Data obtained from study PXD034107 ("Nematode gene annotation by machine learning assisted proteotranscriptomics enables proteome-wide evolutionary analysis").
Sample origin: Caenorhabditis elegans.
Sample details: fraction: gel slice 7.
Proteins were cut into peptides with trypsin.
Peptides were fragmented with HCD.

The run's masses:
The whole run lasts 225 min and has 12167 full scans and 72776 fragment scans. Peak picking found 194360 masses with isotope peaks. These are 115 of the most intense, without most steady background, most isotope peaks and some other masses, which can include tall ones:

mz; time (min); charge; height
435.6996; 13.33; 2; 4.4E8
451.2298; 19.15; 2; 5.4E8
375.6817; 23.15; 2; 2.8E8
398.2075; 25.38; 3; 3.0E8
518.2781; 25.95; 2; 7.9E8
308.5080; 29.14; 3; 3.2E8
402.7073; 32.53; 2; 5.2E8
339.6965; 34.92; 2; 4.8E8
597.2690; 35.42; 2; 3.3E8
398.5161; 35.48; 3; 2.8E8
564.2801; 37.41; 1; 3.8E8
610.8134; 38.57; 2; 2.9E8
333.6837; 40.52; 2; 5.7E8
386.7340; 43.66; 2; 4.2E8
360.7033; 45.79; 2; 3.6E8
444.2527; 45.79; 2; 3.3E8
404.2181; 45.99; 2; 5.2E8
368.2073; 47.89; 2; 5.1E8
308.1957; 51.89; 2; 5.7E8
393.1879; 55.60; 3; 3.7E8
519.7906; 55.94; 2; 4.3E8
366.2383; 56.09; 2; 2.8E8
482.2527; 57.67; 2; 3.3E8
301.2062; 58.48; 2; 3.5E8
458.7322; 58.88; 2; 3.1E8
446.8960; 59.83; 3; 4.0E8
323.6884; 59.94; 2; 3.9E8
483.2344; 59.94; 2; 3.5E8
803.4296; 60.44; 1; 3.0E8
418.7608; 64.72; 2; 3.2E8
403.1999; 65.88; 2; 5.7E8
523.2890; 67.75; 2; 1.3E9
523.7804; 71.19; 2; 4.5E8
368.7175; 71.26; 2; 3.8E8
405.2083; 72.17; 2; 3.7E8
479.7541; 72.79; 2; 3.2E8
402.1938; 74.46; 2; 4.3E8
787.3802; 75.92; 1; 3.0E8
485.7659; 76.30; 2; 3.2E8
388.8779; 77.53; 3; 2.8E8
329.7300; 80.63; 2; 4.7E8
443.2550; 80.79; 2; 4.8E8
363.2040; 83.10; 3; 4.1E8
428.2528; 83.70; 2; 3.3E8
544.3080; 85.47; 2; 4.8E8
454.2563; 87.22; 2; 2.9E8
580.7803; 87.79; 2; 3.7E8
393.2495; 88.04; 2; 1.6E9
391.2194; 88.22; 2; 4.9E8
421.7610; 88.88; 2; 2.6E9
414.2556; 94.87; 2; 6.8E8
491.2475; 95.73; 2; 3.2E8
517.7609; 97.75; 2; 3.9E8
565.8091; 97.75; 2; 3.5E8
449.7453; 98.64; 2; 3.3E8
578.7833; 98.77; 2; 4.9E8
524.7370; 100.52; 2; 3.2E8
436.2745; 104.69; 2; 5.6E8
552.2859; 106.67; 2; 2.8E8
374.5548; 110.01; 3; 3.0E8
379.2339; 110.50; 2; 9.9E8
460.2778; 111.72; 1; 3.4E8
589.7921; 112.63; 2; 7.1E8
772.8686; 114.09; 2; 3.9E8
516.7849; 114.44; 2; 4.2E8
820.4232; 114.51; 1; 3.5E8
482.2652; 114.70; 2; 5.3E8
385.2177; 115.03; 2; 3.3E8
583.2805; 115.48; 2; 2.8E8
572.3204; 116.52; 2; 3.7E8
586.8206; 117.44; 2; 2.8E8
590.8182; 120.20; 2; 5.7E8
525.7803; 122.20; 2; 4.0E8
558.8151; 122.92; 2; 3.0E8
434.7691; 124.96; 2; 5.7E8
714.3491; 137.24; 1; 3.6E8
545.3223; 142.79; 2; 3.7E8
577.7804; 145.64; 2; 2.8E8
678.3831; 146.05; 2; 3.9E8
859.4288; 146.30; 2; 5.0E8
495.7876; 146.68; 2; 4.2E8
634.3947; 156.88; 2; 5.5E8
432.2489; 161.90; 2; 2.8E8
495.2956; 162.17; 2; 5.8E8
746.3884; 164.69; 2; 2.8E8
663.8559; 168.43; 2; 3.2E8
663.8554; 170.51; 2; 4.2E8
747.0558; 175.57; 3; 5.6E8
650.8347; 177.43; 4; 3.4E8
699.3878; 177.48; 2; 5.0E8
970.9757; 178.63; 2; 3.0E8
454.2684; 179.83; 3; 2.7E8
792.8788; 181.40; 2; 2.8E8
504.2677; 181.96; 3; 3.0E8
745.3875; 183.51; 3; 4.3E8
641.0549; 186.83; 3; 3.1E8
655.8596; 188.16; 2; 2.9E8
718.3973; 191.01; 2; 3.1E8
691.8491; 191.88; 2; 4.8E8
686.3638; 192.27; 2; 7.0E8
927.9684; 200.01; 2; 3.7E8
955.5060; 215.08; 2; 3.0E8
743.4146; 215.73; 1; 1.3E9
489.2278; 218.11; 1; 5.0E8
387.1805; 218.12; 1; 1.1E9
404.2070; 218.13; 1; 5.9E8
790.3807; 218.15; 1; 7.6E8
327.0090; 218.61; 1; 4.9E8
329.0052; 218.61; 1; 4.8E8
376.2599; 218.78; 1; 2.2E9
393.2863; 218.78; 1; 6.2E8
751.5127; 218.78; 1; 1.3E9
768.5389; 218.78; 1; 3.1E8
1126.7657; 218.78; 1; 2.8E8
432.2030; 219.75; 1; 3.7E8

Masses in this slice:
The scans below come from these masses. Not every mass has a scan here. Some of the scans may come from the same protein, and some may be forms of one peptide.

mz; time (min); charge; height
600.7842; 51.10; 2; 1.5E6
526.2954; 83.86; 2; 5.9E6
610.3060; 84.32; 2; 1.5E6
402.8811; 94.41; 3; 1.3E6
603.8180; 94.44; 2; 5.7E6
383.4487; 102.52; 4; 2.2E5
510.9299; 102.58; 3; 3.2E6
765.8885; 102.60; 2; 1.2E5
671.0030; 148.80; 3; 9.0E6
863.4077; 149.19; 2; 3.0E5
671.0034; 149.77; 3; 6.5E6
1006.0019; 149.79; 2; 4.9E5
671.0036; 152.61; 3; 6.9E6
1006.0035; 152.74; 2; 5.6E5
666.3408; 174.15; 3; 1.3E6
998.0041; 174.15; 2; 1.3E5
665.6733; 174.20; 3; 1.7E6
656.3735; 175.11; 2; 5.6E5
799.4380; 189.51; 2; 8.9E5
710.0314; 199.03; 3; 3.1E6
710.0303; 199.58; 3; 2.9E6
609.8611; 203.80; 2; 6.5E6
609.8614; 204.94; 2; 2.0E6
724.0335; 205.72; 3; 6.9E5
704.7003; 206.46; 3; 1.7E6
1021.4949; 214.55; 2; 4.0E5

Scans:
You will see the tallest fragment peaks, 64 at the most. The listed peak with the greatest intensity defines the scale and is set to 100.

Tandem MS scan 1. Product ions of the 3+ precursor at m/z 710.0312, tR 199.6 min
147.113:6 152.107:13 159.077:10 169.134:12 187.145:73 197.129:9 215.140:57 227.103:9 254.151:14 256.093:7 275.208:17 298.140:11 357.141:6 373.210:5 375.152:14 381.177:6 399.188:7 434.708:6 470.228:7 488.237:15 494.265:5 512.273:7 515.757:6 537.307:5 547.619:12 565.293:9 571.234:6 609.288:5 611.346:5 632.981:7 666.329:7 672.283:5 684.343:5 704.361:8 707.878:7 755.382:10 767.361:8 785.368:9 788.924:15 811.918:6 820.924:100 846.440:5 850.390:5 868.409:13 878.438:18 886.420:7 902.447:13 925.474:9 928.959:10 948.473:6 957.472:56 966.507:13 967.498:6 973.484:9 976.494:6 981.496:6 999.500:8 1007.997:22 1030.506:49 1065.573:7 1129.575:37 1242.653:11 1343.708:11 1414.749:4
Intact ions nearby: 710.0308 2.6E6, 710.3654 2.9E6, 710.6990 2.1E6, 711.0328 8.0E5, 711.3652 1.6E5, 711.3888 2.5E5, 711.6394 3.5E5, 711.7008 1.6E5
Putative peptide: LTGTDPEATIVGAFAM[Oxidation]FDKK
How sure: 99%
Fragment ions:
| m/z | ion |
|---|---|
| 147.113 | y1 |
| 275.208 | y2 |
| 537.307 | y4 |
| 684.343 | y5 |
| 755.382 | y6 |
| 902.447 | y7 |
| 973.484 | y8 |
| 1030.506 | y9 |
| 515.757 | y9 2+ |
| 1129.575 | y10 |
| 565.293 | y10 2+ |
| 1242.653 | y11 |
| 1343.708 | y12 |
| 1414.749 | y13 |
| 707.878 | y13 2+ |
| 820.924 | y15 2+ |
| 878.438 | y16 2+ |
| 928.959 | y17 2+ |
| 957.472 | y18 2+ |
| 1007.997 | y19 2+ |
| 215.140 | b2 |
| 373.210 | b4 |
| 488.237 | b5 |
| 785.368 | b8 |
| 886.420 | b9 |
| 999.500 | b10 |
| 666.329 | y5-H2O |
| 966.507 | y9-CH4SO |
| 1065.573 | y10-CH4SO |
| 788.924 | y15-CH4SO 2+ |
| 811.918 | y15-H2O 2+ |
| 846.440 | y16-CH4SO 2+ |
| 925.474 | y18-CH4SO 2+ |
| 948.473 | y18-H2O 2+ |
| 197.129 | b2-H2O |
| 254.151 | b3-H2O |
| 470.228 | b5-H2O |
| 767.361 | b8-H2O |
| 868.409 | b9-H2O |
| 981.496 | b10-H2O |
| 187.145 | a2 |
| 704.361 | precursor-NH3 3+ |
| 159.077 | TG internal |
| 227.103 | PE internal |
| 298.140 | PEA internal |
| 375.152 | TGTD internal |
| 399.188 | PEAT internal |
| 512.273 | PEATI internal |
| 611.346 | PEATIV internal |

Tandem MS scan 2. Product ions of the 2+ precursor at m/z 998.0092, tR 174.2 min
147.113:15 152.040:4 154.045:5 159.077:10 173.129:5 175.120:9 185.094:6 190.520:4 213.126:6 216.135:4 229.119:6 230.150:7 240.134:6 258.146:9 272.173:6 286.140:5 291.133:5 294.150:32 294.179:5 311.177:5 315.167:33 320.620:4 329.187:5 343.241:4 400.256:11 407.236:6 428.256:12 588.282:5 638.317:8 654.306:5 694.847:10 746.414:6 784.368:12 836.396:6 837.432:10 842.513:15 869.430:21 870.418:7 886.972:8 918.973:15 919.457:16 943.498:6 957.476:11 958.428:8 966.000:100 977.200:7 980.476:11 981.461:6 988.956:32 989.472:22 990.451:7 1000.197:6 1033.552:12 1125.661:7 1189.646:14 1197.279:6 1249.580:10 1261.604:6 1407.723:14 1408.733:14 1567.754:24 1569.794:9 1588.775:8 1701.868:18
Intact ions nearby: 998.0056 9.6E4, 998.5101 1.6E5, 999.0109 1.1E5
Putative peptide: SAVGIC[Carbamidomethyl]SMGVMRPELIM[Oxidation]K
How sure: 90%
Fragment ions:
| m/z | ion |
|---|---|
| 147.113 | y1 |
| 294.150 | y2 |
| 407.236 | y3 |
| 746.414 | y6 |
| 1033.552 | y8 |
| 1189.646 | y10 |
| 1407.723 | y12 |
| 1567.754 | y13 |
| 784.368 | y13 2+ |
| 869.430 | y15 2+ |
| 918.973 | y16 2+ |
| 159.077 | b2 |
| 258.146 | b3 |
| 315.167 | b4 |
| 428.256 | b5 |
| 588.282 | b6 |
| 1249.580 | b12 |
| 1588.775 | b15 |
| 1701.868 | b16 |
| 837.432 | y15-CH4SO 2+ |
| 886.972 | y16-CH4SO 2+ |
| 240.134 | b3-H2O |
| 230.150 | a3 |
| 400.256 | a5 |
| 966.000 | precursor-CH4SO 2+ |
| 989.472 | precursor-NH3 2+ |
| 1408.733 | y12 isotope |

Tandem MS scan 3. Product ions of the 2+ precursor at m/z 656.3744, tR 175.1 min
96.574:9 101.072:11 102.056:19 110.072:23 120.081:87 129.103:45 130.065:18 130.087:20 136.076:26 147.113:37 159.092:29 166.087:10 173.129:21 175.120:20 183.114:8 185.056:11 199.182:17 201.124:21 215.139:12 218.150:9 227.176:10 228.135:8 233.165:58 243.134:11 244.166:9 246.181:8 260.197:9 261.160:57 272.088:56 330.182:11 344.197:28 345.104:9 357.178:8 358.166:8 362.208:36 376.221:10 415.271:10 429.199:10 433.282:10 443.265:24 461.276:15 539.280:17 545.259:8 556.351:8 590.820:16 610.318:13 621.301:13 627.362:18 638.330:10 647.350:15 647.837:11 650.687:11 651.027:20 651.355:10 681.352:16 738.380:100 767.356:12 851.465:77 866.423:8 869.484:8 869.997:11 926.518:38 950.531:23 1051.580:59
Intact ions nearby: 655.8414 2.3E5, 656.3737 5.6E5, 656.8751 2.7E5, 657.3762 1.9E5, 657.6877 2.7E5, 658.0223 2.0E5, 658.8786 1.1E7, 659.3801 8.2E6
Putative peptide: IFTVLGAAYGTAK
How sure: 99%
Fragment ions:
| m/z | ion |
|---|---|
| 147.113 | y1 |
| 218.150 | y2 |
| 376.221 | y4 |
| 539.280 | y5 |
| 610.318 | y6 |
| 681.352 | y7 |
| 738.380 | y8 |
| 851.465 | y9 |
| 950.531 | y10 |
| 1051.580 | y11 |
| 261.160 | b2 |
| 362.208 | b3 |
| 461.276 | b4 |
| 129.103 | y1-H2O |
| 130.087 | y1-NH3 |
| 201.124 | y2-NH3 |
| 590.820 | y12-H2O 2+ |
| 344.197 | b3-H2O |
| 443.265 | b4-H2O |
| 556.351 | b5-H2O |
| 233.165 | a2 |
| 433.282 | a4 |
| 120.081 | Imm-F |
| 136.076 | Imm-Y |

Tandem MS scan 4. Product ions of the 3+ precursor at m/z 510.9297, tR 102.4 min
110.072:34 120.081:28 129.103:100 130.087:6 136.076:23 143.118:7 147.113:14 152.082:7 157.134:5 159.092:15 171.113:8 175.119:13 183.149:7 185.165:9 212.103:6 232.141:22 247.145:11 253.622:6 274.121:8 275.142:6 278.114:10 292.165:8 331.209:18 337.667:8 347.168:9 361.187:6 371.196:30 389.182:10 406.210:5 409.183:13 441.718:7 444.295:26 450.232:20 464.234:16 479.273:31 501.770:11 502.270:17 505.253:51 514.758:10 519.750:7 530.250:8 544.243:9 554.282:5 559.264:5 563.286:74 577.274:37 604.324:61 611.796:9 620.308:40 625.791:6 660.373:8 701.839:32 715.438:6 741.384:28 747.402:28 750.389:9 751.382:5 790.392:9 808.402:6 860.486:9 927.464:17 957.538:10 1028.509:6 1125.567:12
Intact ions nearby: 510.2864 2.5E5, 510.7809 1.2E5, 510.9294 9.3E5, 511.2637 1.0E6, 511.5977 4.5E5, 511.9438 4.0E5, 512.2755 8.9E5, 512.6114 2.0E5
Putative peptide: KYNPTWHC[Carbamidomethyl]IVGR
How sure: 99%
Fragment ions:
| m/z | ion |
|---|---|
| 175.119 | y1 |
| 232.141 | y2 |
| 331.209 | y3 |
| 444.295 | y4 |
| 604.324 | y5 |
| 741.384 | y6 |
| 371.196 | y6 2+ |
| 1028.509 | y8 |
| 514.758 | y8 2+ |
| 1125.567 | y9 |
| 563.286 | y9 2+ |
| 620.308 | y10 2+ |
| 701.839 | y11 2+ |
| 292.165 | b2 |
| 406.210 | b3 |
| 790.392 | b6 |
| 544.243 | b8 2+ |
| 554.282 | y9-H2O 2+ |
| 611.796 | y10-NH3 2+ |
| 275.142 | b2-NH3 |
| 389.182 | b3-NH3 |
| 505.253 | precursor-NH3 3+ |
| 212.103 | NP internal |
| 274.121 | C[Carbamidomethyl]I internal |
| 278.114 | YN internal |
| 110.072 | Imm-H |
| 136.076 | Imm-Y |
| 159.092 | Imm-W |

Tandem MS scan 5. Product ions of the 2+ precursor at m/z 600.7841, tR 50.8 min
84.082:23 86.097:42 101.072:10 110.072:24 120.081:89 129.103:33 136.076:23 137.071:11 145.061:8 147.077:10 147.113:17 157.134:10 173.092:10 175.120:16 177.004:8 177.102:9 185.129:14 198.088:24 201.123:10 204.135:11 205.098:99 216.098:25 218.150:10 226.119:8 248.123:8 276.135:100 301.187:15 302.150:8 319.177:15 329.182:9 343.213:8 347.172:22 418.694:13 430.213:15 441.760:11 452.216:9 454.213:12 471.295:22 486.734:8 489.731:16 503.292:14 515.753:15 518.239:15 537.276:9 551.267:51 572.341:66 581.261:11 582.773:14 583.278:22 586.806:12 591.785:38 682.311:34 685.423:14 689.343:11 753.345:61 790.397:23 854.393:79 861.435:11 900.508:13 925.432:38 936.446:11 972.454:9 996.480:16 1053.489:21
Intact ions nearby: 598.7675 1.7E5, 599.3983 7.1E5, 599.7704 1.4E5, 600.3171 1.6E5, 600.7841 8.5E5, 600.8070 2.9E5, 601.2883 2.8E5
Putative peptide: FGAATATEM[Oxidation]TGK
How sure: 99%
Fragment ions:
| m/z | ion |
|---|---|
| 147.113 | y1 |
| 204.135 | y2 |
| 452.216 | y4 |
| 581.261 | y5 |
| 682.311 | y6 |
| 753.345 | y7 |
| 854.393 | y8 |
| 925.432 | y9 |
| 1053.489 | y11 |
| 205.098 | b2 |
| 276.135 | b3 |
| 347.172 | b4 |
| 129.103 | y1-H2O |
| 689.343 | y7-CH4SO |
| 790.397 | y8-CH4SO |
| 418.694 | y8-H2O 2+ |
| 861.435 | y9-CH4SO |
| 454.213 | y9-H2O 2+ |
| 489.731 | y10-H2O 2+ |
| 518.239 | y11-H2O 2+ |
| 430.213 | b5-H2O |
| 177.102 | a2 |
| 319.177 | a4 |
| 173.092 | AT internal |
| 84.082 | Imm-K-NH3 |
| 120.081 | Imm-F |

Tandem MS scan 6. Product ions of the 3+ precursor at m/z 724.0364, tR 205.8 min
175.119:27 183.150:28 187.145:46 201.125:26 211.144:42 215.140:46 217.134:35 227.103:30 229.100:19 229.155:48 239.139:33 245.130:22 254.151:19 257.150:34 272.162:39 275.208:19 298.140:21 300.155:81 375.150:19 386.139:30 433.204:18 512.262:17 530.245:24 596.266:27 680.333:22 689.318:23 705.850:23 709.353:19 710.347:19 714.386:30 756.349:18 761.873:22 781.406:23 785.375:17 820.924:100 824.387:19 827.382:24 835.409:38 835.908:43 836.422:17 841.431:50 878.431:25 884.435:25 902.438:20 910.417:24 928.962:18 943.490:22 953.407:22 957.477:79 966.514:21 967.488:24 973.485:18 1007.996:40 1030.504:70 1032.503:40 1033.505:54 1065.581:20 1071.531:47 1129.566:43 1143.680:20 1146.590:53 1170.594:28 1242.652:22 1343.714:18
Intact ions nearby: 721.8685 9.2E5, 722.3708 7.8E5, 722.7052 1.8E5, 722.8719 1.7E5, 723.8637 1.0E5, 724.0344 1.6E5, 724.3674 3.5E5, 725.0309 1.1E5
Compared with scan 1, this peptide measures about 42.02 Da heavier. Recurring here: that scan's y10, y11, y12, y15 2+, y16 2+, y17 2+, y18 2+ and y19 2+. Shifted by that mass: that scan's b2 to 257.150, b5 to 530.245, b8 to 827.382.
Putative peptide: [Acetyl]-LTGTDPEATIVGAFAM[Oxidation]FDKK
How sure: 80%
Other contenders: something else, 20%
Fragment ions:
| m/z | ion |
|---|---|
| 275.208 | y2 |
| 902.438 | y7 |
| 973.485 | y8 |
| 1030.504 | y9 |
| 1129.566 | y10 |
| 1242.652 | y11 |
| 1343.714 | y12 |
| 820.924 | y15 2+ |
| 878.431 | y16 2+ |
| 928.962 | y17 2+ |
| 957.477 | y18 2+ |
| 1007.996 | y19 2+ |
| 257.150 | b2 |
| 530.245 | b5 |
| 756.349 | b7 |
| 827.382 | b8 |
| 884.435 | y7-H2O |
| 1065.581 | y10-CH4SO |
| 239.139 | b2-H2O |
| 910.417 | b9-H2O |
| 229.155 | a2 |
| 298.140 | PEA internal |
| 375.150 | TGTD internal |

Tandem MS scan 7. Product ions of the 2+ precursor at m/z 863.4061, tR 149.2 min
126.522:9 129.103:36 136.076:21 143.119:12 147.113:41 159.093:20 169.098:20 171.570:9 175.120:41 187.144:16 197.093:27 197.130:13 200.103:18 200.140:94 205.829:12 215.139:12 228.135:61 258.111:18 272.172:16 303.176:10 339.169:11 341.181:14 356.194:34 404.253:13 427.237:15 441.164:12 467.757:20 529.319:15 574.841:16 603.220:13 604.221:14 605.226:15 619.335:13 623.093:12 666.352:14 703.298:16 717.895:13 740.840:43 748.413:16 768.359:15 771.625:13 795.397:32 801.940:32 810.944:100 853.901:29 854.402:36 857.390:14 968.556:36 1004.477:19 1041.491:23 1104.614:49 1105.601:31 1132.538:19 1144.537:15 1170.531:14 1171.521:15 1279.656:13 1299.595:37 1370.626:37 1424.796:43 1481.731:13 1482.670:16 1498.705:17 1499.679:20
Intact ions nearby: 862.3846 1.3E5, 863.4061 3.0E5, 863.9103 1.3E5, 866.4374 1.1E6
Putative peptide: NIQAEEM[Oxidation]VEFDSGIK
How sure: 95%
Fragment ions:
| m/z | ion |
|---|---|
| 147.113 | y1 |
| 404.253 | y4 |
| 666.352 | y6 |
| 795.397 | y7 |
| 1041.491 | y9 |
| 1170.531 | y10 |
| 1299.595 | y11 |
| 1370.626 | y12 |
| 1498.705 | y13 |
| 228.135 | b2 |
| 356.194 | b3 |
| 427.237 | b4 |
| 129.103 | y1-H2O |
| 740.840 | y13-H2O 2+ |
| 339.169 | b3-NH3 |
| 768.359 | b7-CH4SO |
| 200.140 | a2 |
| 854.402 | precursor-H2O 2+ |

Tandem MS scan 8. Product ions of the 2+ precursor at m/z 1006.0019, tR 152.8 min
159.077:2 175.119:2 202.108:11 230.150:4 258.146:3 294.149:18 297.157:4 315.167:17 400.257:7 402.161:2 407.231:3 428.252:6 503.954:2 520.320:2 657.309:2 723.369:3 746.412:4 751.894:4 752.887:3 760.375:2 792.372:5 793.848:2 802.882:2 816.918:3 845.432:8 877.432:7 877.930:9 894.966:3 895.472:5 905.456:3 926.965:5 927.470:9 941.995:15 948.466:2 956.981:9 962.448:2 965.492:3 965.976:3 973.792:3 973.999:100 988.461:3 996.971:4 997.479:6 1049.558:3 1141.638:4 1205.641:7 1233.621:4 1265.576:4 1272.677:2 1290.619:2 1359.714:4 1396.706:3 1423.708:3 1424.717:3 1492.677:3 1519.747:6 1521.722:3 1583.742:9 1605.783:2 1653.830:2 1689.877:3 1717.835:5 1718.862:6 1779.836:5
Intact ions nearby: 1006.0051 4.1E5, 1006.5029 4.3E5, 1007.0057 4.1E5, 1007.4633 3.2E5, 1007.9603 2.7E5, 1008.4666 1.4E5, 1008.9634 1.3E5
Compared with scan 2, the neutral mass is about 15.99 Da heavier. The peaks in common include scan 2's b2, b3, b4, b5, y2, y3 and y6. Moved by the same mass: scan 2's b12 to 1265.576, b16 to 1717.835, y8 to 1049.558, y10 to 1205.641, y12 to 1423.708.
Putative peptide: SAVGIC[Carbamidomethyl]SMGVM[Oxidation]RPELIM[Oxidation]K
How sure: 99%
Fragment ions:
| m/z | ion |
|---|---|
| 294.149 | y2 |
| 407.231 | y3 |
| 520.320 | y4 |
| 746.412 | y6 |
| 1049.558 | y8 |
| 1205.641 | y10 |
| 1423.708 | y12 |
| 1583.742 | y13 |
| 792.372 | y13 2+ |
| 877.432 | y15 2+ |
| 926.965 | y16 2+ |
| 159.077 | b2 |
| 258.146 | b3 |
| 315.167 | b4 |
| 428.252 | b5 |
| 962.448 | b10 |
| 1265.576 | b12 |
| 802.882 | b15 2+ |
| 1717.835 | b16 |
| 1141.638 | y10-CH4SO |
| 1272.677 | y11-CH4SO |
| 1359.714 | y12-CH4SO |
| 1519.747 | y13-CH4SO |
| 760.375 | y13-CH4SO 2+ |
| 845.432 | y15-CH4SO 2+ |
| 894.966 | y16-CH4SO 2+ |
| 297.157 | b4-H2O |
| 657.309 | b7-H2O |
| 230.150 | a3 |
| 400.257 | a5 |
| 973.999 | precursor-CH4SO 2+ |
| 997.479 | precursor-NH3 2+ |
| 877.930 | y15 2+ isotope |
| 895.472 | y16-CH4SO 2+ isotope |
| 927.470 | y16 2+ isotope |
| 1424.717 | y12 isotope |

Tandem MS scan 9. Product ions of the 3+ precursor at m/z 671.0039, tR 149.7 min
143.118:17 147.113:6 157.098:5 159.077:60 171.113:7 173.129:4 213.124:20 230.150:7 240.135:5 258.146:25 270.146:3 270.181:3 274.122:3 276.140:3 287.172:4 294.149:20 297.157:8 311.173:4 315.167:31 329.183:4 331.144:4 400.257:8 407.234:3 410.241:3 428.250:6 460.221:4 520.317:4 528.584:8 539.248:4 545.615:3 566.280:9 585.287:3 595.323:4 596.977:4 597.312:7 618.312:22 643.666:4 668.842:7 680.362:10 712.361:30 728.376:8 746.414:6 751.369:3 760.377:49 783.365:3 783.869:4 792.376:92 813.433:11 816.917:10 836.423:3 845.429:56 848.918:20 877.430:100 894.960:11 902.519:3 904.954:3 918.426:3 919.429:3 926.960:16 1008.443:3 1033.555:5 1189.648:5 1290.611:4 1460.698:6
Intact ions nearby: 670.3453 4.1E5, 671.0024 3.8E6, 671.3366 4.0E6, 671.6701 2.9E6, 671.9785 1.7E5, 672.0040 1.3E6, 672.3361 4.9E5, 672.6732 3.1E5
The same neutral mass as scan 8, at another charge, but 3 min earlier. A modification may sit on another residue here, which would move the fragments between the two sites. The peaks in common include that scan's b5, y2, y3, y4, y6, y13 2+, y15 2+ and y16 2+.
Putative peptide: SAVGIC[Carbamidomethyl]SM[Oxidation]GVMRPELIM[Oxidation]K
How sure: 99%
Fragment ions:
| m/z | ion |
|---|---|
| 147.113 | y1 |
| 294.149 | y2 |
| 407.234 | y3 |
| 520.317 | y4 |
| 746.414 | y6 |
| 902.519 | y7 |
| 1033.555 | y8 |
| 1189.648 | y10 |
| 595.323 | y10 2+ |
| 668.842 | y11 2+ |
| 712.361 | y12 2+ |
| 792.376 | y13 2+ |
| 848.918 | y14 2+ |
| 877.430 | y15 2+ |
| 585.287 | y15 3+ |
| 926.960 | y16 2+ |
| 618.312 | y16 3+ |
| 159.077 | b2 |
| 258.146 | b3 |
| 315.167 | b4 |
| 428.250 | b5 |
| 276.140 | y2-H2O |
| 680.362 | y12-CH4SO 2+ |
| 760.377 | y13-CH4SO 2+ |
| 783.365 | y13-H2O 2+ |
| 783.869 | y13-NH3 2+ |
| 816.917 | y14-CH4SO 2+ |
| 845.429 | y15-CH4SO 2+ |
| 894.960 | y16-CH4SO 2+ |
| 240.135 | b3-H2O |
| 297.157 | b4-H2O |
| 410.241 | b5-H2O |
| 230.150 | a3 |
| 287.172 | a4 |
| 400.257 | a5 |
| 143.118 | AV-CO internal |
| 157.098 | VG internal |
| 171.113 | AV internal |
| 270.181 | VGI internal |
| 274.122 | IC[Carbamidomethyl] internal |
| 331.144 | GIC[Carbamidomethyl] internal |

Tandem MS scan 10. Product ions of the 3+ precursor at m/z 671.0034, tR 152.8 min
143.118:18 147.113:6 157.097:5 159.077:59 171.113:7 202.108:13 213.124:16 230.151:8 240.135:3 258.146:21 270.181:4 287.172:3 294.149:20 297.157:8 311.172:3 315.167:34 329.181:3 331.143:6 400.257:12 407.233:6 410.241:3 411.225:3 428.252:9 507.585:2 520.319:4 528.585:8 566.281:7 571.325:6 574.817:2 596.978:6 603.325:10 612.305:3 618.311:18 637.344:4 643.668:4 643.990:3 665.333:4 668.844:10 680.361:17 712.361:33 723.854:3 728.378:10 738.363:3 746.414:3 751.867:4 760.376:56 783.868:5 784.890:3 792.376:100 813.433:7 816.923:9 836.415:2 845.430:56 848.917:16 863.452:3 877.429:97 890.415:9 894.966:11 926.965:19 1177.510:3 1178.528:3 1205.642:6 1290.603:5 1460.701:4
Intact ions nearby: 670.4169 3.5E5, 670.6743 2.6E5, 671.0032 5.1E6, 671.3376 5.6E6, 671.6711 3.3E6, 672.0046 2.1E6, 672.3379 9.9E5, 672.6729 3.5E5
The same neutral mass as scan 8, at another charge and at about the same time. The peaks in common include scan 8's y2, y3, y4, y6, y10, y13 2+, y15 2+ and y16 2+.
Putative peptide: SAVGIC[Carbamidomethyl]SMGVM[Oxidation]RPELIM[Oxidation]K
How sure: 99%
Fragment ions:
| m/z | ion |
|---|---|
| 147.113 | y1 |
| 294.149 | y2 |
| 407.233 | y3 |
| 520.319 | y4 |
| 746.414 | y6 |
| 574.817 | y9 2+ |
| 1205.642 | y10 |
| 603.325 | y10 2+ |
| 668.844 | y11 2+ |
| 712.361 | y12 2+ |
| 792.376 | y13 2+ |
| 848.917 | y14 2+ |
| 877.429 | y15 2+ |
| 926.965 | y16 2+ |
| 618.311 | y16 3+ |
| 159.077 | b2 |
| 258.146 | b3 |
| 315.167 | b4 |
| 428.252 | b5 |
| 571.325 | y10-CH4SO 2+ |
| 680.361 | y12-CH4SO 2+ |
| 760.376 | y13-CH4SO 2+ |
| 783.868 | y13-NH3 2+ |
| 816.923 | y14-CH4SO 2+ |
| 845.430 | y15-CH4SO 2+ |
| 894.966 | y16-CH4SO 2+ |
| 240.135 | b3-H2O |
| 297.157 | b4-H2O |
| 410.241 | b5-H2O |
| 230.151 | a3 |
| 287.172 | a4 |
| 400.257 | a5 |
| 143.118 | AV-CO internal |
| 157.097 | VG internal |
| 171.113 | AV internal |
| 270.181 | VGI internal |
| 331.143 | GIC[Carbamidomethyl] internal |

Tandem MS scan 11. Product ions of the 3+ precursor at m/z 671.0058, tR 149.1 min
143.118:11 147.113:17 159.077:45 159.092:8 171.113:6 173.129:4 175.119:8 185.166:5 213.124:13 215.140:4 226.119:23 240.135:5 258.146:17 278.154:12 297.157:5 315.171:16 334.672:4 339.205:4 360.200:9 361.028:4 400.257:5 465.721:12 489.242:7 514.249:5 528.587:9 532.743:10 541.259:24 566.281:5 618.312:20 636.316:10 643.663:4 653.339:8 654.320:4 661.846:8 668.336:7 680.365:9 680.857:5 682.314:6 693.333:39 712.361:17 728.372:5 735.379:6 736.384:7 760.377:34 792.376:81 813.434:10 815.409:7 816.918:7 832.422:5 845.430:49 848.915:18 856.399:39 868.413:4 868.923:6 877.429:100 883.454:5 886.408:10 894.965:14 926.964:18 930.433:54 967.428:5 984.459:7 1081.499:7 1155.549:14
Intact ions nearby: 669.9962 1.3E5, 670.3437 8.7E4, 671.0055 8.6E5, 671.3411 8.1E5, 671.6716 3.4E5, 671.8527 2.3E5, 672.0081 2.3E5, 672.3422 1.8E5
Same precursor as scan 9. A modification may sit on another residue here, which would move the fragments between the two sites. The peaks in common include that scan's b3, y1, y12 2+, y13 2+, y14 2+, y15 2+, y16 2+ and y16 3+.
Putative peptide: SAVGIC[Carbamidomethyl]SM[Oxidation]GVM[Oxidation]RPELIMK
How sure: 80%
Other contenders: something else, 20%
Fragment ions:
| m/z | ion |
|---|---|
| 147.113 | y1 |
| 278.154 | y2 |
| 712.361 | y12 2+ |
| 792.376 | y13 2+ |
| 848.915 | y14 2+ |
| 877.429 | y15 2+ |
| 926.964 | y16 2+ |
| 618.312 | y16 3+ |
| 159.077 | b2 |
| 258.146 | b3 |
| 680.365 | y12-CH4SO 2+ |
| 760.377 | y13-CH4SO 2+ |
| 816.918 | y14-CH4SO 2+ |
| 845.430 | y15-CH4SO 2+ |
| 868.923 | y15-NH3 2+ |
| 894.965 | y16-CH4SO 2+ |
| 240.135 | b3-H2O |
| 297.157 | b4-H2O |

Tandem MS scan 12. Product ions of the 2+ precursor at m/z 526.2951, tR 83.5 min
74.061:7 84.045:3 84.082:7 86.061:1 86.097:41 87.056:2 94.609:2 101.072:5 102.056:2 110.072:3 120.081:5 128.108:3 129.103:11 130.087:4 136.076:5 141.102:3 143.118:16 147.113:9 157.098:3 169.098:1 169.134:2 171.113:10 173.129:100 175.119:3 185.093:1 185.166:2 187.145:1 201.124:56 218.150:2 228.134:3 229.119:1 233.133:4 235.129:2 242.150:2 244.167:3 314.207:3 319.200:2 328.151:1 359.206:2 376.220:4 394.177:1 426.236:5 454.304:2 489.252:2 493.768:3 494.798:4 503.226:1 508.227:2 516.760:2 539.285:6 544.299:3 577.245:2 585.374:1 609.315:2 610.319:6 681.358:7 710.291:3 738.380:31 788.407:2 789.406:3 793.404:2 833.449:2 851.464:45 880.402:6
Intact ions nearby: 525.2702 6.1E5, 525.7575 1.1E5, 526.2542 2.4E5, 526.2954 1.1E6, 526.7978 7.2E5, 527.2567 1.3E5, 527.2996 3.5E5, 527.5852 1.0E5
Compared with scan 3, this peptide measures about 260.16 Da lighter. The peaks in common include that scan's y1, y2, y4, y5, y6, y7, y8 and y9. Shifted by that mass: scan 3's b4 to 201.124 (b2 here).
Putative peptide: TVLGAAYGTAK
How sure: 99%
Fragment ions:
| m/z | ion |
|---|---|
| 147.113 | y1 |
| 218.150 | y2 |
| 319.200 | y3 |
| 376.220 | y4 |
| 539.285 | y5 |
| 610.319 | y6 |
| 681.358 | y7 |
| 738.380 | y8 |
| 851.464 | y9 |
| 426.236 | y9 2+ |
| 201.124 | b2 |
| 314.207 | b3 |
| 129.103 | y1-H2O |
| 130.087 | y1-NH3 |
| 833.449 | y9-H2O |
| 74.061 | a1 |
| 173.129 | a2 |
| 143.118 | LG-CO internal |
| 171.113 | LG internal |
| 242.150 | LGA internal |
| 84.082 | Imm-K-NH3 |
| 86.097 | Imm-L/I |
| 136.076 | Imm-Y |

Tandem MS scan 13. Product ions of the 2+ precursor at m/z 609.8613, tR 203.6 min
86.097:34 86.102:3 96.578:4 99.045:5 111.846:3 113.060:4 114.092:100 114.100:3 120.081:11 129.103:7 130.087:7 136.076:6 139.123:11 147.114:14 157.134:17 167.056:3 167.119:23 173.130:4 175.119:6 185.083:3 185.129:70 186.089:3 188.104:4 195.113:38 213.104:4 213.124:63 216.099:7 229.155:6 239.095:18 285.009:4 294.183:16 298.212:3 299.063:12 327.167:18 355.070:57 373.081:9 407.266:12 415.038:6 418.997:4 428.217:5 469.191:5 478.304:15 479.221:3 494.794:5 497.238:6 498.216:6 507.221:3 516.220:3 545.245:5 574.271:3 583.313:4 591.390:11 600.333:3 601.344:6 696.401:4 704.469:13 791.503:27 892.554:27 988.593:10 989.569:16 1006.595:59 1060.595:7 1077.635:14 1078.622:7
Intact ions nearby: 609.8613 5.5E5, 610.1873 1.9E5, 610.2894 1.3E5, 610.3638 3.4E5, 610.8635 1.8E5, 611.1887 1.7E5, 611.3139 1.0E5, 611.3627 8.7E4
Putative peptide: [Acetyl]-VANTSLIALFK
How sure: 75%
Other contenders: something else, 25%
Fragment ions:
| m/z | ion |
|---|---|
| 147.114 | y1 |
| 294.183 | y2 |
| 407.266 | y3 |
| 478.304 | y4 |
| 591.390 | y5 |
| 704.469 | y6 |
| 791.503 | y7 |
| 892.554 | y8 |
| 1006.595 | y9 |
| 1077.635 | y10 |
| 213.124 | b2 |
| 327.167 | b3 |
| 428.217 | b4 |
| 129.103 | y1-H2O |
| 130.087 | y1-NH3 |
| 988.593 | y9-H2O |
| 989.569 | y9-NH3 |
| 494.794 | y9-H2O 2+ |
| 195.113 | b2-H2O |
| 497.238 | b5-H2O |
| 498.216 | b5-NH3 |
| 114.092 | a1 |
| 185.129 | a2 |
| 601.344 | precursor-NH3 2+ |
| 186.089 | AN internal |
| 188.104 | NT-CO internal |
| 216.099 | NT internal |
| 298.212 | LIA internal |
| 86.097 | Imm-L/I |
| 120.081 | Imm-F |

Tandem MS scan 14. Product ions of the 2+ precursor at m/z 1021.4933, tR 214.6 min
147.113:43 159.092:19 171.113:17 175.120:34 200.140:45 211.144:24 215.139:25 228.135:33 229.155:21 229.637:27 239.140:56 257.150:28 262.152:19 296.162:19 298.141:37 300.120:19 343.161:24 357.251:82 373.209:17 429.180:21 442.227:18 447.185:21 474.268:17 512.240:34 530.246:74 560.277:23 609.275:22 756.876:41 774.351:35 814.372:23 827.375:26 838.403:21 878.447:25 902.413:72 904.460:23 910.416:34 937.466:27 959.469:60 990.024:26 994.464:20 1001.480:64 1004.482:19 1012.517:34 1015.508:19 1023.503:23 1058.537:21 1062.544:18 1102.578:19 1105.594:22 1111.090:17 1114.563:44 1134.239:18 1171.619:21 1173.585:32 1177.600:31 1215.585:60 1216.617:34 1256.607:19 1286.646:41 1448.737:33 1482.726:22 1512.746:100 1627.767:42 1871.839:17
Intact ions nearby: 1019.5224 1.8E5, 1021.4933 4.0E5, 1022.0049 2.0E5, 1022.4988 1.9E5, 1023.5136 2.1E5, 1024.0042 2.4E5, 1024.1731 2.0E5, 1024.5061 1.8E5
Putative peptide: [Acetyl]-LTGTDPEATIVGAFAM[Oxidation]FDK
How sure: 85%
Other contenders: something else, 15%
Fragment ions:
| m/z | ion |
|---|---|
| 147.113 | y1 |
| 774.351 | y6 |
| 902.413 | y8 |
| 1001.480 | y9 |
| 1114.563 | y10 |
| 1286.646 | y12 |
| 1512.746 | y14 |
| 756.876 | y14 2+ |
| 1627.767 | y15 |
| 257.150 | b2 |
| 530.246 | b5 |
| 827.375 | b8 |
| 609.275 | y5-H2O |
| 1448.737 | y14-CH4SO |
| 239.140 | b2-H2O |
| 296.162 | b3-H2O |
| 512.240 | b5-H2O |
| 910.416 | b9-H2O |
| 1023.503 | b10-H2O |
| 229.155 | a2 |
| 215.139 | TI internal |
| 228.135 | VGA internal |
| 298.141 | PEA internal |

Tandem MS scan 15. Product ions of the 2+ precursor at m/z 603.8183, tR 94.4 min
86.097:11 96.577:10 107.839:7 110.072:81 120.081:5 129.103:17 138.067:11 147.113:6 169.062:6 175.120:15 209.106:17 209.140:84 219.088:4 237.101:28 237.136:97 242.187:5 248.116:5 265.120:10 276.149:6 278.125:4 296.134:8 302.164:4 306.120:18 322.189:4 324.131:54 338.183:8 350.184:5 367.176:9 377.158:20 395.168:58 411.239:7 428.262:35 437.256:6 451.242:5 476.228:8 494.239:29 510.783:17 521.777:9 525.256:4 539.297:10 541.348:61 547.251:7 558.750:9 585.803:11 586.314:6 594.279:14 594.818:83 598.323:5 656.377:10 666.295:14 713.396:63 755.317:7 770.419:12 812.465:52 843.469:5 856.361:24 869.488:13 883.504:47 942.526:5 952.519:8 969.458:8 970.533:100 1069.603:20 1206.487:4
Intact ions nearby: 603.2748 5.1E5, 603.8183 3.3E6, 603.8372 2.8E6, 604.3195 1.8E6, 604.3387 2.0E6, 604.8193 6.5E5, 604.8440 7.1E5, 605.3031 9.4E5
Putative peptide: [Acetyl]-SGHAVGDIPGVR
How sure: 85%
Other contenders: something else, 15%
Fragment ions:
| m/z | ion |
|---|---|
| 175.120 | y1 |
| 428.262 | y4 |
| 541.348 | y5 |
| 656.377 | y6 |
| 713.396 | y7 |
| 812.465 | y8 |
| 883.504 | y9 |
| 510.783 | y10 2+ |
| 539.297 | y11 2+ |
| 324.131 | b3 |
| 395.168 | b4 |
| 494.239 | b5 |
| 666.295 | b7 |
| 411.239 | y4-NH3 |
| 169.062 | b2-H2O |
| 306.120 | b3-H2O |
| 377.158 | b4-H2O |
| 476.228 | b5-H2O |
| 296.134 | a3 |
| 367.176 | a4 |
| 594.818 | precursor-H2O 2+ |
| 209.106 | HA internal |
| 86.097 | Imm-L/I |
| 110.072 | Imm-H |

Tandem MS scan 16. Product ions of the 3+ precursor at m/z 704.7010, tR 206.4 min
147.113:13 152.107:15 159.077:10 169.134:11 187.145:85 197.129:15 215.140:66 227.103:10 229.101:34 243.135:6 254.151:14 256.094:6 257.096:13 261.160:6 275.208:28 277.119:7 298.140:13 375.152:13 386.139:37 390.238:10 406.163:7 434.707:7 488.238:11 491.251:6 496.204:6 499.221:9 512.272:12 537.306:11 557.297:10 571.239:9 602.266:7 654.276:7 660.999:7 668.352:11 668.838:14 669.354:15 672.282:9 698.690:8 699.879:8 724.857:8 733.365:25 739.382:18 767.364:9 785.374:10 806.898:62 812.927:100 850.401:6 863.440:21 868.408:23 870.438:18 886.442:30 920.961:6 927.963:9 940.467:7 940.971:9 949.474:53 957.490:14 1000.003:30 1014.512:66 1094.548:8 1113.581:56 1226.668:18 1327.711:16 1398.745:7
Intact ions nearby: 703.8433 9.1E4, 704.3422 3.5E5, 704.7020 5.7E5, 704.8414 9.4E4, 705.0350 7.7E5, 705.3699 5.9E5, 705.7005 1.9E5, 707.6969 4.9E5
Relative to scan 1, this peptide measures about 15.99 Da lighter. Shared peaks include scan 1's b2, b5, b8, y1, y2 and y4. Moved by the same mass: that scan's y5 to 668.352, y6 to 739.382, y7 to 886.442, y8 to 957.490, y9 to 1014.512.
Putative peptide: LTGTDPEATIVGAFAMFDKK
How sure: 99%
Fragment ions:
| m/z | ion |
|---|---|
| 147.113 | y1 |
| 275.208 | y2 |
| 390.238 | y3 |
| 537.306 | y4 |
| 668.352 | y5 |
| 739.382 | y6 |
| 886.442 | y7 |
| 957.490 | y8 |
| 1014.512 | y9 |
| 1113.581 | y10 |
| 557.297 | y10 2+ |
| 1226.668 | y11 |
| 1327.711 | y12 |
| 1398.745 | y13 |
| 699.879 | y13 2+ |
| 812.927 | y15 2+ |
| 870.438 | y16 2+ |
| 920.961 | y17 2+ |
| 949.474 | y18 2+ |
| 1000.003 | y19 2+ |
| 215.140 | b2 |
| 488.238 | b5 |
| 785.374 | b8 |
| 940.467 | y8-NH3 |
| 940.971 | y18-NH3 2+ |
| 197.129 | b2-H2O |
| 254.151 | b3-H2O |
| 767.364 | b8-H2O |
| 868.408 | b9-H2O |
| 187.145 | a2 |
| 698.690 | precursor-H2O 3+ |
| 159.077 | TG internal |
| 227.103 | PE internal |
| 298.140 | PEA internal |
| 375.152 | TGTD internal |
| 512.272 | PEATI internal |

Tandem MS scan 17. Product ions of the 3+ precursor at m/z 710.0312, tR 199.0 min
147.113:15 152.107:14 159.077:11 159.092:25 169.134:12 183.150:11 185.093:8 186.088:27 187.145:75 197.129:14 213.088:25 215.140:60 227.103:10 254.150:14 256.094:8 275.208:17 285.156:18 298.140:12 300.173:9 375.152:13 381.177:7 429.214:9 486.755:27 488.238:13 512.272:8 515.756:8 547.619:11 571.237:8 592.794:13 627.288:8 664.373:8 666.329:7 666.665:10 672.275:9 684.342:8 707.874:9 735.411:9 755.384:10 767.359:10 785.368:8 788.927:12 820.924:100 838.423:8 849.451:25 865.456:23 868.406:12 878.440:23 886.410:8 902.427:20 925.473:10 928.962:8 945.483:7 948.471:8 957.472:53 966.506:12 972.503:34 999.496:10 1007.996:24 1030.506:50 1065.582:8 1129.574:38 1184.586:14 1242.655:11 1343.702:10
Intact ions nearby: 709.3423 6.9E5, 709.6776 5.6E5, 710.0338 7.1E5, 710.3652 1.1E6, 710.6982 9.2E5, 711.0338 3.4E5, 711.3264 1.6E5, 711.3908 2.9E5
The same precursor as scan 1. Shared peaks include that scan's y11, y12, y13 2+, y15 2+, y16 2+, y17 2+, y18 2+ and y19 2+.
Putative peptide: LTGTDPEATIVGAFAM[Oxidation]FDKK
How sure: 99%
Fragment ions:
| m/z | ion |
|---|---|
| 147.113 | y1 |
| 275.208 | y2 |
| 684.342 | y5 |
| 755.384 | y6 |
| 1030.506 | y9 |
| 515.756 | y9 2+ |
| 1129.574 | y10 |
| 1242.655 | y11 |
| 1343.702 | y12 |
| 707.874 | y13 2+ |
| 820.924 | y15 2+ |
| 878.440 | y16 2+ |
| 928.962 | y17 2+ |
| 957.472 | y18 2+ |
| 1007.996 | y19 2+ |
| 215.140 | b2 |
| 488.238 | b5 |
| 785.368 | b8 |
| 886.410 | b9 |
| 999.496 | b10 |
| 666.329 | y5-H2O |
| 966.506 | y9-CH4SO |
| 1065.582 | y10-CH4SO |
| 788.927 | y15-CH4SO 2+ |
| 925.473 | y18-CH4SO 2+ |
| 948.471 | y18-H2O 2+ |
| 197.129 | b2-H2O |
| 254.150 | b3-H2O |
| 767.359 | b8-H2O |
| 868.406 | b9-H2O |
| 187.145 | a2 |
| 159.077 | TG internal |
| 185.093 | DP-CO internal |
| 213.088 | DP internal |
| 227.103 | PE internal |
| 298.140 | PEA internal |
| 375.152 | TGTD internal |
| 512.272 | PEATI internal |

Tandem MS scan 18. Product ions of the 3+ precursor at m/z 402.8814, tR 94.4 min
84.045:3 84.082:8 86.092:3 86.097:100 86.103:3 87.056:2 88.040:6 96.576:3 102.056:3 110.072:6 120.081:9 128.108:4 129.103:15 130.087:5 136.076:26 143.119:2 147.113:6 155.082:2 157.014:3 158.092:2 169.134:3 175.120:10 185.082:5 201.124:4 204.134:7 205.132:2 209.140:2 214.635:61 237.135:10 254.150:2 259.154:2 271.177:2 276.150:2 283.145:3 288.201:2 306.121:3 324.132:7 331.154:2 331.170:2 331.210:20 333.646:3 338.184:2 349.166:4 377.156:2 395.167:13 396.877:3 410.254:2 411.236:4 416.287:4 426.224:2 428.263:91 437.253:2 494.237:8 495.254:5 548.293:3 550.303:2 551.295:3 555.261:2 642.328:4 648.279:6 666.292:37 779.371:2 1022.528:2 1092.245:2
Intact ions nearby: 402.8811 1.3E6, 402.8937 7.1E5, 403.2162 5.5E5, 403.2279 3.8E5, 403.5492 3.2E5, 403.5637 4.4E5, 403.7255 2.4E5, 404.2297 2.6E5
Same neutral mass as scan 15, in a different charge state and at about the same time. Recurring here: that scan's b3, b4, b5, b7, y1 and y4.
Putative peptide: [Acetyl]-SGHAVGDIPGVR
How sure: 75%
Other contenders: something else, 25%
Fragment ions:
| m/z | ion |
|---|---|
| 175.120 | y1 |
| 331.210 | y3 |
| 428.263 | y4 |
| 214.635 | y4 2+ |
| 271.177 | y5 2+ |
| 324.132 | b3 |
| 395.167 | b4 |
| 494.237 | b5 |
| 666.292 | b7 |
| 333.646 | b7 2+ |
| 779.371 | b8 |
| 158.092 | y1-NH3 |
| 410.254 | y4-H2O |
| 411.236 | y4-NH3 |
| 306.121 | b3-H2O |
| 377.156 | b4-H2O |
| 648.279 | b7-H2O |
| 102.056 | a1 |
| 396.877 | precursor-H2O 3+ |
| 155.082 | PG internal |
| 254.150 | PGV internal |
| 86.097 | Imm-L/I |
| 88.040 | Imm-D |
| 110.072 | Imm-H |

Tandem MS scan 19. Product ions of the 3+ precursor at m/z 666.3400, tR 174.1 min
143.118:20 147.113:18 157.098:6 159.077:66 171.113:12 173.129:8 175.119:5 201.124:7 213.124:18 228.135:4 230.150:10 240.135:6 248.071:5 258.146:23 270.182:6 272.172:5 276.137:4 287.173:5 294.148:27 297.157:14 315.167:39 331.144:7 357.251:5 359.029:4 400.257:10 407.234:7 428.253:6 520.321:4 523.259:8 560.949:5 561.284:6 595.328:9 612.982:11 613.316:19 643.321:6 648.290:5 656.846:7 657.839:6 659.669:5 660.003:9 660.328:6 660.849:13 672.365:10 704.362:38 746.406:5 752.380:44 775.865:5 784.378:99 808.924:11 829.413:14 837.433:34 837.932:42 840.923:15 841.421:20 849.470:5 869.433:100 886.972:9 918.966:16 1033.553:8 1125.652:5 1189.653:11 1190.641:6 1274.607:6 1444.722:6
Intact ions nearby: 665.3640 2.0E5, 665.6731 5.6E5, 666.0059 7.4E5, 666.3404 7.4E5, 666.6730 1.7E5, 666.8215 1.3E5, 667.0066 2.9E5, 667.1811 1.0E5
Putative peptide: SAVGIC[Carbamidomethyl]SMGVMRPELIM[Oxidation]K with an M+2 precursor
How sure: 99%
Fragment ions:
| m/z | ion |
|---|---|
| 147.113 | y1 |
| 294.148 | y2 |
| 407.234 | y3 |
| 520.321 | y4 |
| 746.406 | y6 |
| 1033.553 | y8 |
| 1189.653 | y10 |
| 595.328 | y10 2+ |
| 660.849 | y11 2+ |
| 704.362 | y12 2+ |
| 784.378 | y13 2+ |
| 840.923 | y14 2+ |
| 869.433 | y15 2+ |
| 918.966 | y16 2+ |
| 612.982 | y16 3+ |
| 159.077 | b2 |
| 258.146 | b3 |
| 315.167 | b4 |
| 428.253 | b5 |
| 276.137 | y2-H2O |
| 1125.652 | y10-CH4SO |
| 672.365 | y12-CH4SO 2+ |
| 752.380 | y13-CH4SO 2+ |
| 775.865 | y13-NH3 2+ |
| 808.924 | y14-CH4SO 2+ |
| 837.433 | y15-CH4SO 2+ |
| 886.972 | y16-CH4SO 2+ |
| 240.135 | b3-H2O |
| 297.157 | b4-H2O |
| 230.150 | a3 |
| 287.173 | a4 |
| 400.257 | a5 |
| 659.669 | precursor-H2O 3+ |
| 143.118 | AV-CO internal |
| 157.098 | VG internal |
| 171.113 | AV internal |
| 228.135 | AVG internal |
| 248.071 | C[Carbamidomethyl]S internal |
| 270.182 | VGI internal |
| 331.144 | GIC[Carbamidomethyl] internal |
| 613.316 | y16 3+ isotope |
| 660.003 | precursor-H2O 3+ isotope |
| 837.932 | y15-CH4SO 2+ isotope |
| 841.421 | y14 2+ isotope |

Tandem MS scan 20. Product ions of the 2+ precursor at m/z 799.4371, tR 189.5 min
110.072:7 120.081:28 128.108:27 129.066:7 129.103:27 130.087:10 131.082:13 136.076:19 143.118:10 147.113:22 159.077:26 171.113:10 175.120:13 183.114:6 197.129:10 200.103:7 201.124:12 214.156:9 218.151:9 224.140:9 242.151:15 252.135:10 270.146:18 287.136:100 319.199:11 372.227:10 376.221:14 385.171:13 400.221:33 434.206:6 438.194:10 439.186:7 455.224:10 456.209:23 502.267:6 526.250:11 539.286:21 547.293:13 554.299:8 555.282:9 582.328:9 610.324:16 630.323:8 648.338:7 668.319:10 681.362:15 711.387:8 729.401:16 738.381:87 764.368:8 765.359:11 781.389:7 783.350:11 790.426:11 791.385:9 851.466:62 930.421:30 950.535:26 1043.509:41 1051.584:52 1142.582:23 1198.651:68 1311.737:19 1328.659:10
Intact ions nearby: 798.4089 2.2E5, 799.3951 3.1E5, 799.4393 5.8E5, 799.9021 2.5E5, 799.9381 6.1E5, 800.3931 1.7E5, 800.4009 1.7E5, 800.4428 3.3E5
Relative to scan 3, this peptide measures about 286.13 Da heavier. The peaks in common include that scan's y4, y5, y6, y7, y8, y9, y10 and y11. Shifted by that mass: scan 3's b2 to 547.293 (b5 here), b3 to 648.338 (b6 here).
Putative peptide: SAQIFTVLGAAYGTAK
How sure: 99%
Fragment ions:
| m/z | ion |
|---|---|
| 147.113 | y1 |
| 218.151 | y2 |
| 319.199 | y3 |
| 376.221 | y4 |
| 539.286 | y5 |
| 610.324 | y6 |
| 681.362 | y7 |
| 738.381 | y8 |
| 851.466 | y9 |
| 950.535 | y10 |
| 1051.584 | y11 |
| 1198.651 | y12 |
| 1311.737 | y13 |
| 159.077 | b2 |
| 287.136 | b3 |
| 400.221 | b4 |
| 547.293 | b5 |
| 648.338 | b6 |
| 129.103 | y1-H2O |
| 130.087 | y1-NH3 |
| 201.124 | y2-NH3 |
| 630.323 | b6-H2O |
| 729.401 | b7-H2O |
| 131.082 | a2 |
| 372.227 | a4 |
| 790.426 | precursor-H2O 2+ |
| 129.066 | GA internal |
| 143.118 | LG-CO internal |
| 171.113 | LG internal |
| 200.103 | AQ internal |
| 214.156 | QI-CO internal |
| 242.151 | QI internal |
| 120.081 | Imm-F |
| 136.076 | Imm-Y |

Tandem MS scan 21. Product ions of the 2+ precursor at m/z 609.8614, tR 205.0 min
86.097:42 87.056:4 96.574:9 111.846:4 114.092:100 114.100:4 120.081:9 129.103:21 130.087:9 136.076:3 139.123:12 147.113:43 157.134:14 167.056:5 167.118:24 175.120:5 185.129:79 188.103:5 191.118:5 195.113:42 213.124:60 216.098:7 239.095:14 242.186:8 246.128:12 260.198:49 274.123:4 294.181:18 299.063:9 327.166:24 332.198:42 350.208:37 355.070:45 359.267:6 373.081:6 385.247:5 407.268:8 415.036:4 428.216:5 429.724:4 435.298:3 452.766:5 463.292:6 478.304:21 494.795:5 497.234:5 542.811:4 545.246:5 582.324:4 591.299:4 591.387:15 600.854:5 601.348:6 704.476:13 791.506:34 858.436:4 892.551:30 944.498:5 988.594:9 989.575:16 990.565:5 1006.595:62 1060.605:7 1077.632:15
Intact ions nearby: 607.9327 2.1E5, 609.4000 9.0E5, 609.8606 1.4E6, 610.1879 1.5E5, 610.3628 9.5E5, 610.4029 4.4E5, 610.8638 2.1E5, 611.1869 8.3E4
Putative peptide: [Acetyl]-VANTSLIALFK
How sure: 75%
Other contenders: something else, 25%
Fragment ions:
| m/z | ion |
|---|---|
| 147.113 | y1 |
| 294.181 | y2 |
| 407.268 | y3 |
| 478.304 | y4 |
| 591.387 | y5 |
| 704.476 | y6 |
| 791.506 | y7 |
| 892.551 | y8 |
| 1006.595 | y9 |
| 1077.632 | y10 |
| 213.124 | b2 |
| 327.166 | b3 |
| 428.216 | b4 |
| 129.103 | y1-H2O |
| 130.087 | y1-NH3 |
| 988.594 | y9-H2O |
| 989.575 | y9-NH3 |
| 494.795 | y9-H2O 2+ |
| 1060.605 | y10-NH3 |
| 195.113 | b2-H2O |
| 497.234 | b5-H2O |
| 114.092 | a1 |
| 185.129 | a2 |
| 600.854 | precursor-H2O 2+ |
| 601.348 | precursor-NH3 2+ |
| 188.103 | NT-CO internal |
| 216.098 | NT internal |
| 332.198 | ALF internal |
| 385.247 | SLIA internal |
| 86.097 | Imm-L/I |
| 87.056 | Imm-N |
| 120.081 | Imm-F |

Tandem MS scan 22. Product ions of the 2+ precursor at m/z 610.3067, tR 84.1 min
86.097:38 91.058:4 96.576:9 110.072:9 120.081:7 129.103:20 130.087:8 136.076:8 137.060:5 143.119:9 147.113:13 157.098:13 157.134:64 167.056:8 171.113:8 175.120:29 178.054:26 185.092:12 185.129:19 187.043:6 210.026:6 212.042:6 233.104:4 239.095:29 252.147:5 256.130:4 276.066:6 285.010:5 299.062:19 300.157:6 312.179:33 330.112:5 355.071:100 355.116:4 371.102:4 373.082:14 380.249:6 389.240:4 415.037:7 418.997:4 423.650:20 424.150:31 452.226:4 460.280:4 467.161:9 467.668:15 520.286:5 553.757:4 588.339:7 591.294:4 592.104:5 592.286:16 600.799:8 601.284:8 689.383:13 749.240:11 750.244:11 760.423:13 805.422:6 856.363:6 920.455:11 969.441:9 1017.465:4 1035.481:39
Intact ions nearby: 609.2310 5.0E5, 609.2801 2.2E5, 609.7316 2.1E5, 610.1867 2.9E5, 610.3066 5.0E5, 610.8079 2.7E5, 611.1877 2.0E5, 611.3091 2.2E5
Putative peptide: AIDC[Carbamidomethyl]ATQALEK
How sure: 99%
Fragment ions:
| m/z | ion |
|---|---|
| 147.113 | y1 |
| 389.240 | y3 |
| 460.280 | y4 |
| 588.339 | y5 |
| 689.383 | y6 |
| 760.423 | y7 |
| 920.455 | y8 |
| 1035.481 | y9 |
| 185.129 | b2 |
| 300.157 | b3 |
| 129.103 | y1-H2O |
| 130.087 | y1-NH3 |
| 1017.465 | y9-H2O |
| 157.134 | a2 |
| 86.097 | Imm-L/I |

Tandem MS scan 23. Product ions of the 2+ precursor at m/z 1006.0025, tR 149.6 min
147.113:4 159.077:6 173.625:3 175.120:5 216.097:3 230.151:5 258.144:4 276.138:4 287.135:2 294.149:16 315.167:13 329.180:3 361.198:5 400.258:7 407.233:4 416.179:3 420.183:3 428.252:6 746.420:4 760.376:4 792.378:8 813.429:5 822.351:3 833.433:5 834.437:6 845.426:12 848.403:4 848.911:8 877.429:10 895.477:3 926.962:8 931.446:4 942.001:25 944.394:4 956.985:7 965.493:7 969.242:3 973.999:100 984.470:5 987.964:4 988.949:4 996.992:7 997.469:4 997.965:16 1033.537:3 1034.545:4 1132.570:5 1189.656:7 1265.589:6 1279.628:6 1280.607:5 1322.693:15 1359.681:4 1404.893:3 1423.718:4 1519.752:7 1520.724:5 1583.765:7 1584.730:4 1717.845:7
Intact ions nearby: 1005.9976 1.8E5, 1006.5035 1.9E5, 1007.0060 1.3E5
Same neutral mass as scan 9, in a different charge state and at about the same time. The peaks in common include scan 9's y2, y3, y6, y10, y13 2+, y14 2+, y15 2+ and y16 2+.
Putative peptide: SAVGIC[Carbamidomethyl]SM[Oxidation]GVMRPELIM[Oxidation]K
How sure: 99%
Fragment ions:
| m/z | ion |
|---|---|
| 147.113 | y1 |
| 294.149 | y2 |
| 407.233 | y3 |
| 746.420 | y6 |
| 1189.656 | y10 |
| 1423.718 | y12 |
| 792.378 | y13 2+ |
| 848.911 | y14 2+ |
| 877.429 | y15 2+ |
| 926.962 | y16 2+ |
| 159.077 | b2 |
| 258.144 | b3 |
| 315.167 | b4 |
| 428.252 | b5 |
| 822.351 | b8 |
| 1265.589 | b12 |
| 1717.845 | b16 |
| 276.138 | y2-H2O |
| 1519.752 | y13-CH4SO |
| 760.376 | y13-CH4SO 2+ |
| 845.426 | y15-CH4SO 2+ |
| 230.151 | a3 |
| 400.258 | a5 |
| 973.999 | precursor-CH4SO 2+ |
| 996.992 | precursor-H2O 2+ |

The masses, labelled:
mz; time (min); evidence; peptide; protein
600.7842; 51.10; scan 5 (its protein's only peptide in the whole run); FGAATATEM[Oxidation]TGK; tppp-1 (rests on one peptide)
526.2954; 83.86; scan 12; TVLGAAYGTAK; vha-2
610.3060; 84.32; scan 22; AIDC[Carbamidomethyl]ATQALEK; dlc-1
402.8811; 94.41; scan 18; [Acetyl]-SGHAVGDIPGVR (uncertain); rps-23, if the peptide is right
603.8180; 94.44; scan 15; [Acetyl]-SGHAVGDIPGVR; rps-23
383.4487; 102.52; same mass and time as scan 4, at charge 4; KYNPTWHC[Carbamidomethyl]IVGR; dlc-1
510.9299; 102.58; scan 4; KYNPTWHC[Carbamidomethyl]IVGR; dlc-1
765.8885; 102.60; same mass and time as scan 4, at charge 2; KYNPTWHC[Carbamidomethyl]IVGR; dlc-1
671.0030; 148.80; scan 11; SAVGIC[Carbamidomethyl]SM[Oxidation]GVM[Oxidation]RPELIMK (uncertain); vha-2, if the peptide is right
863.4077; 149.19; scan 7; NIQAEEM[Oxidation]VEFDSGIK; atp-1
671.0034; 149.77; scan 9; SAVGIC[Carbamidomethyl]SM[Oxidation]GVMRPELIM[Oxidation]K; vha-2
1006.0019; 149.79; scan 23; SAVGIC[Carbamidomethyl]SM[Oxidation]GVMRPELIM[Oxidation]K; vha-2
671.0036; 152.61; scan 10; SAVGIC[Carbamidomethyl]SMGVM[Oxidation]RPELIM[Oxidation]K; vha-2
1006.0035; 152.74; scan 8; SAVGIC[Carbamidomethyl]SMGVM[Oxidation]RPELIM[Oxidation]K; vha-2
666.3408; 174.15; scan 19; SAVGIC[Carbamidomethyl]SMGVMRPELIM[Oxidation]K with an M+2 precursor; vha-2
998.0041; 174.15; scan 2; SAVGIC[Carbamidomethyl]SMGVMRPELIM[Oxidation]K; vha-2
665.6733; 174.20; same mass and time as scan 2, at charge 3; SAVGIC[Carbamidomethyl]SMGVMRPELIM[Oxidation]K; vha-2
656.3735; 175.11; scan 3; IFTVLGAAYGTAK; vha-2
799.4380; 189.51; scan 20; SAQIFTVLGAAYGTAK; vha-2
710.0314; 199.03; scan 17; LTGTDPEATIVGAFAM[Oxidation]FDKK; mlc-2
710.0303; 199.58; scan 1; LTGTDPEATIVGAFAM[Oxidation]FDKK; mlc-2
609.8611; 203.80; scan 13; [Acetyl]-VANTSLIALFK (uncertain); rps-23, if the peptide is right
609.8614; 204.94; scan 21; [Acetyl]-VANTSLIALFK (uncertain); rps-23, if the peptide is right
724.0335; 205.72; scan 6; [Acetyl]-LTGTDPEATIVGAFAM[Oxidation]FDKK (uncertain); mlc-2, if the peptide is right
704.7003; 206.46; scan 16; LTGTDPEATIVGAFAMFDKK; mlc-2
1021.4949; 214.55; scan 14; [Acetyl]-LTGTDPEATIVGAFAM[Oxidation]FDK; mlc-2

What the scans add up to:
- Scans 1, 14, 16 and 17: 2 peptides of Myosin regulatory light chain 2 (mlc-2, P19626, Caenorhabditis elegans). These scans cover residues 89-108 of its 170 residues. Scan 6 may belong here too.
- Scans 2, 3, 8, 9, 10, 12, 19, 20 and 23: 4 peptides of V-type proton ATPase 16 kDa proteolipid subunit c 2 (vha-2, C0HLB3, Caenorhabditis elegans). These scans cover residues 24-57 of its 161 residues. Scan 11 may belong here too.
- Scans 4 and 22: 2 peptides of Dynein light chain 1, cytoplasmic (dlc-1, Q22799, Caenorhabditis elegans). These scans cover residues 21-31 and 49-60 of its 89 residues.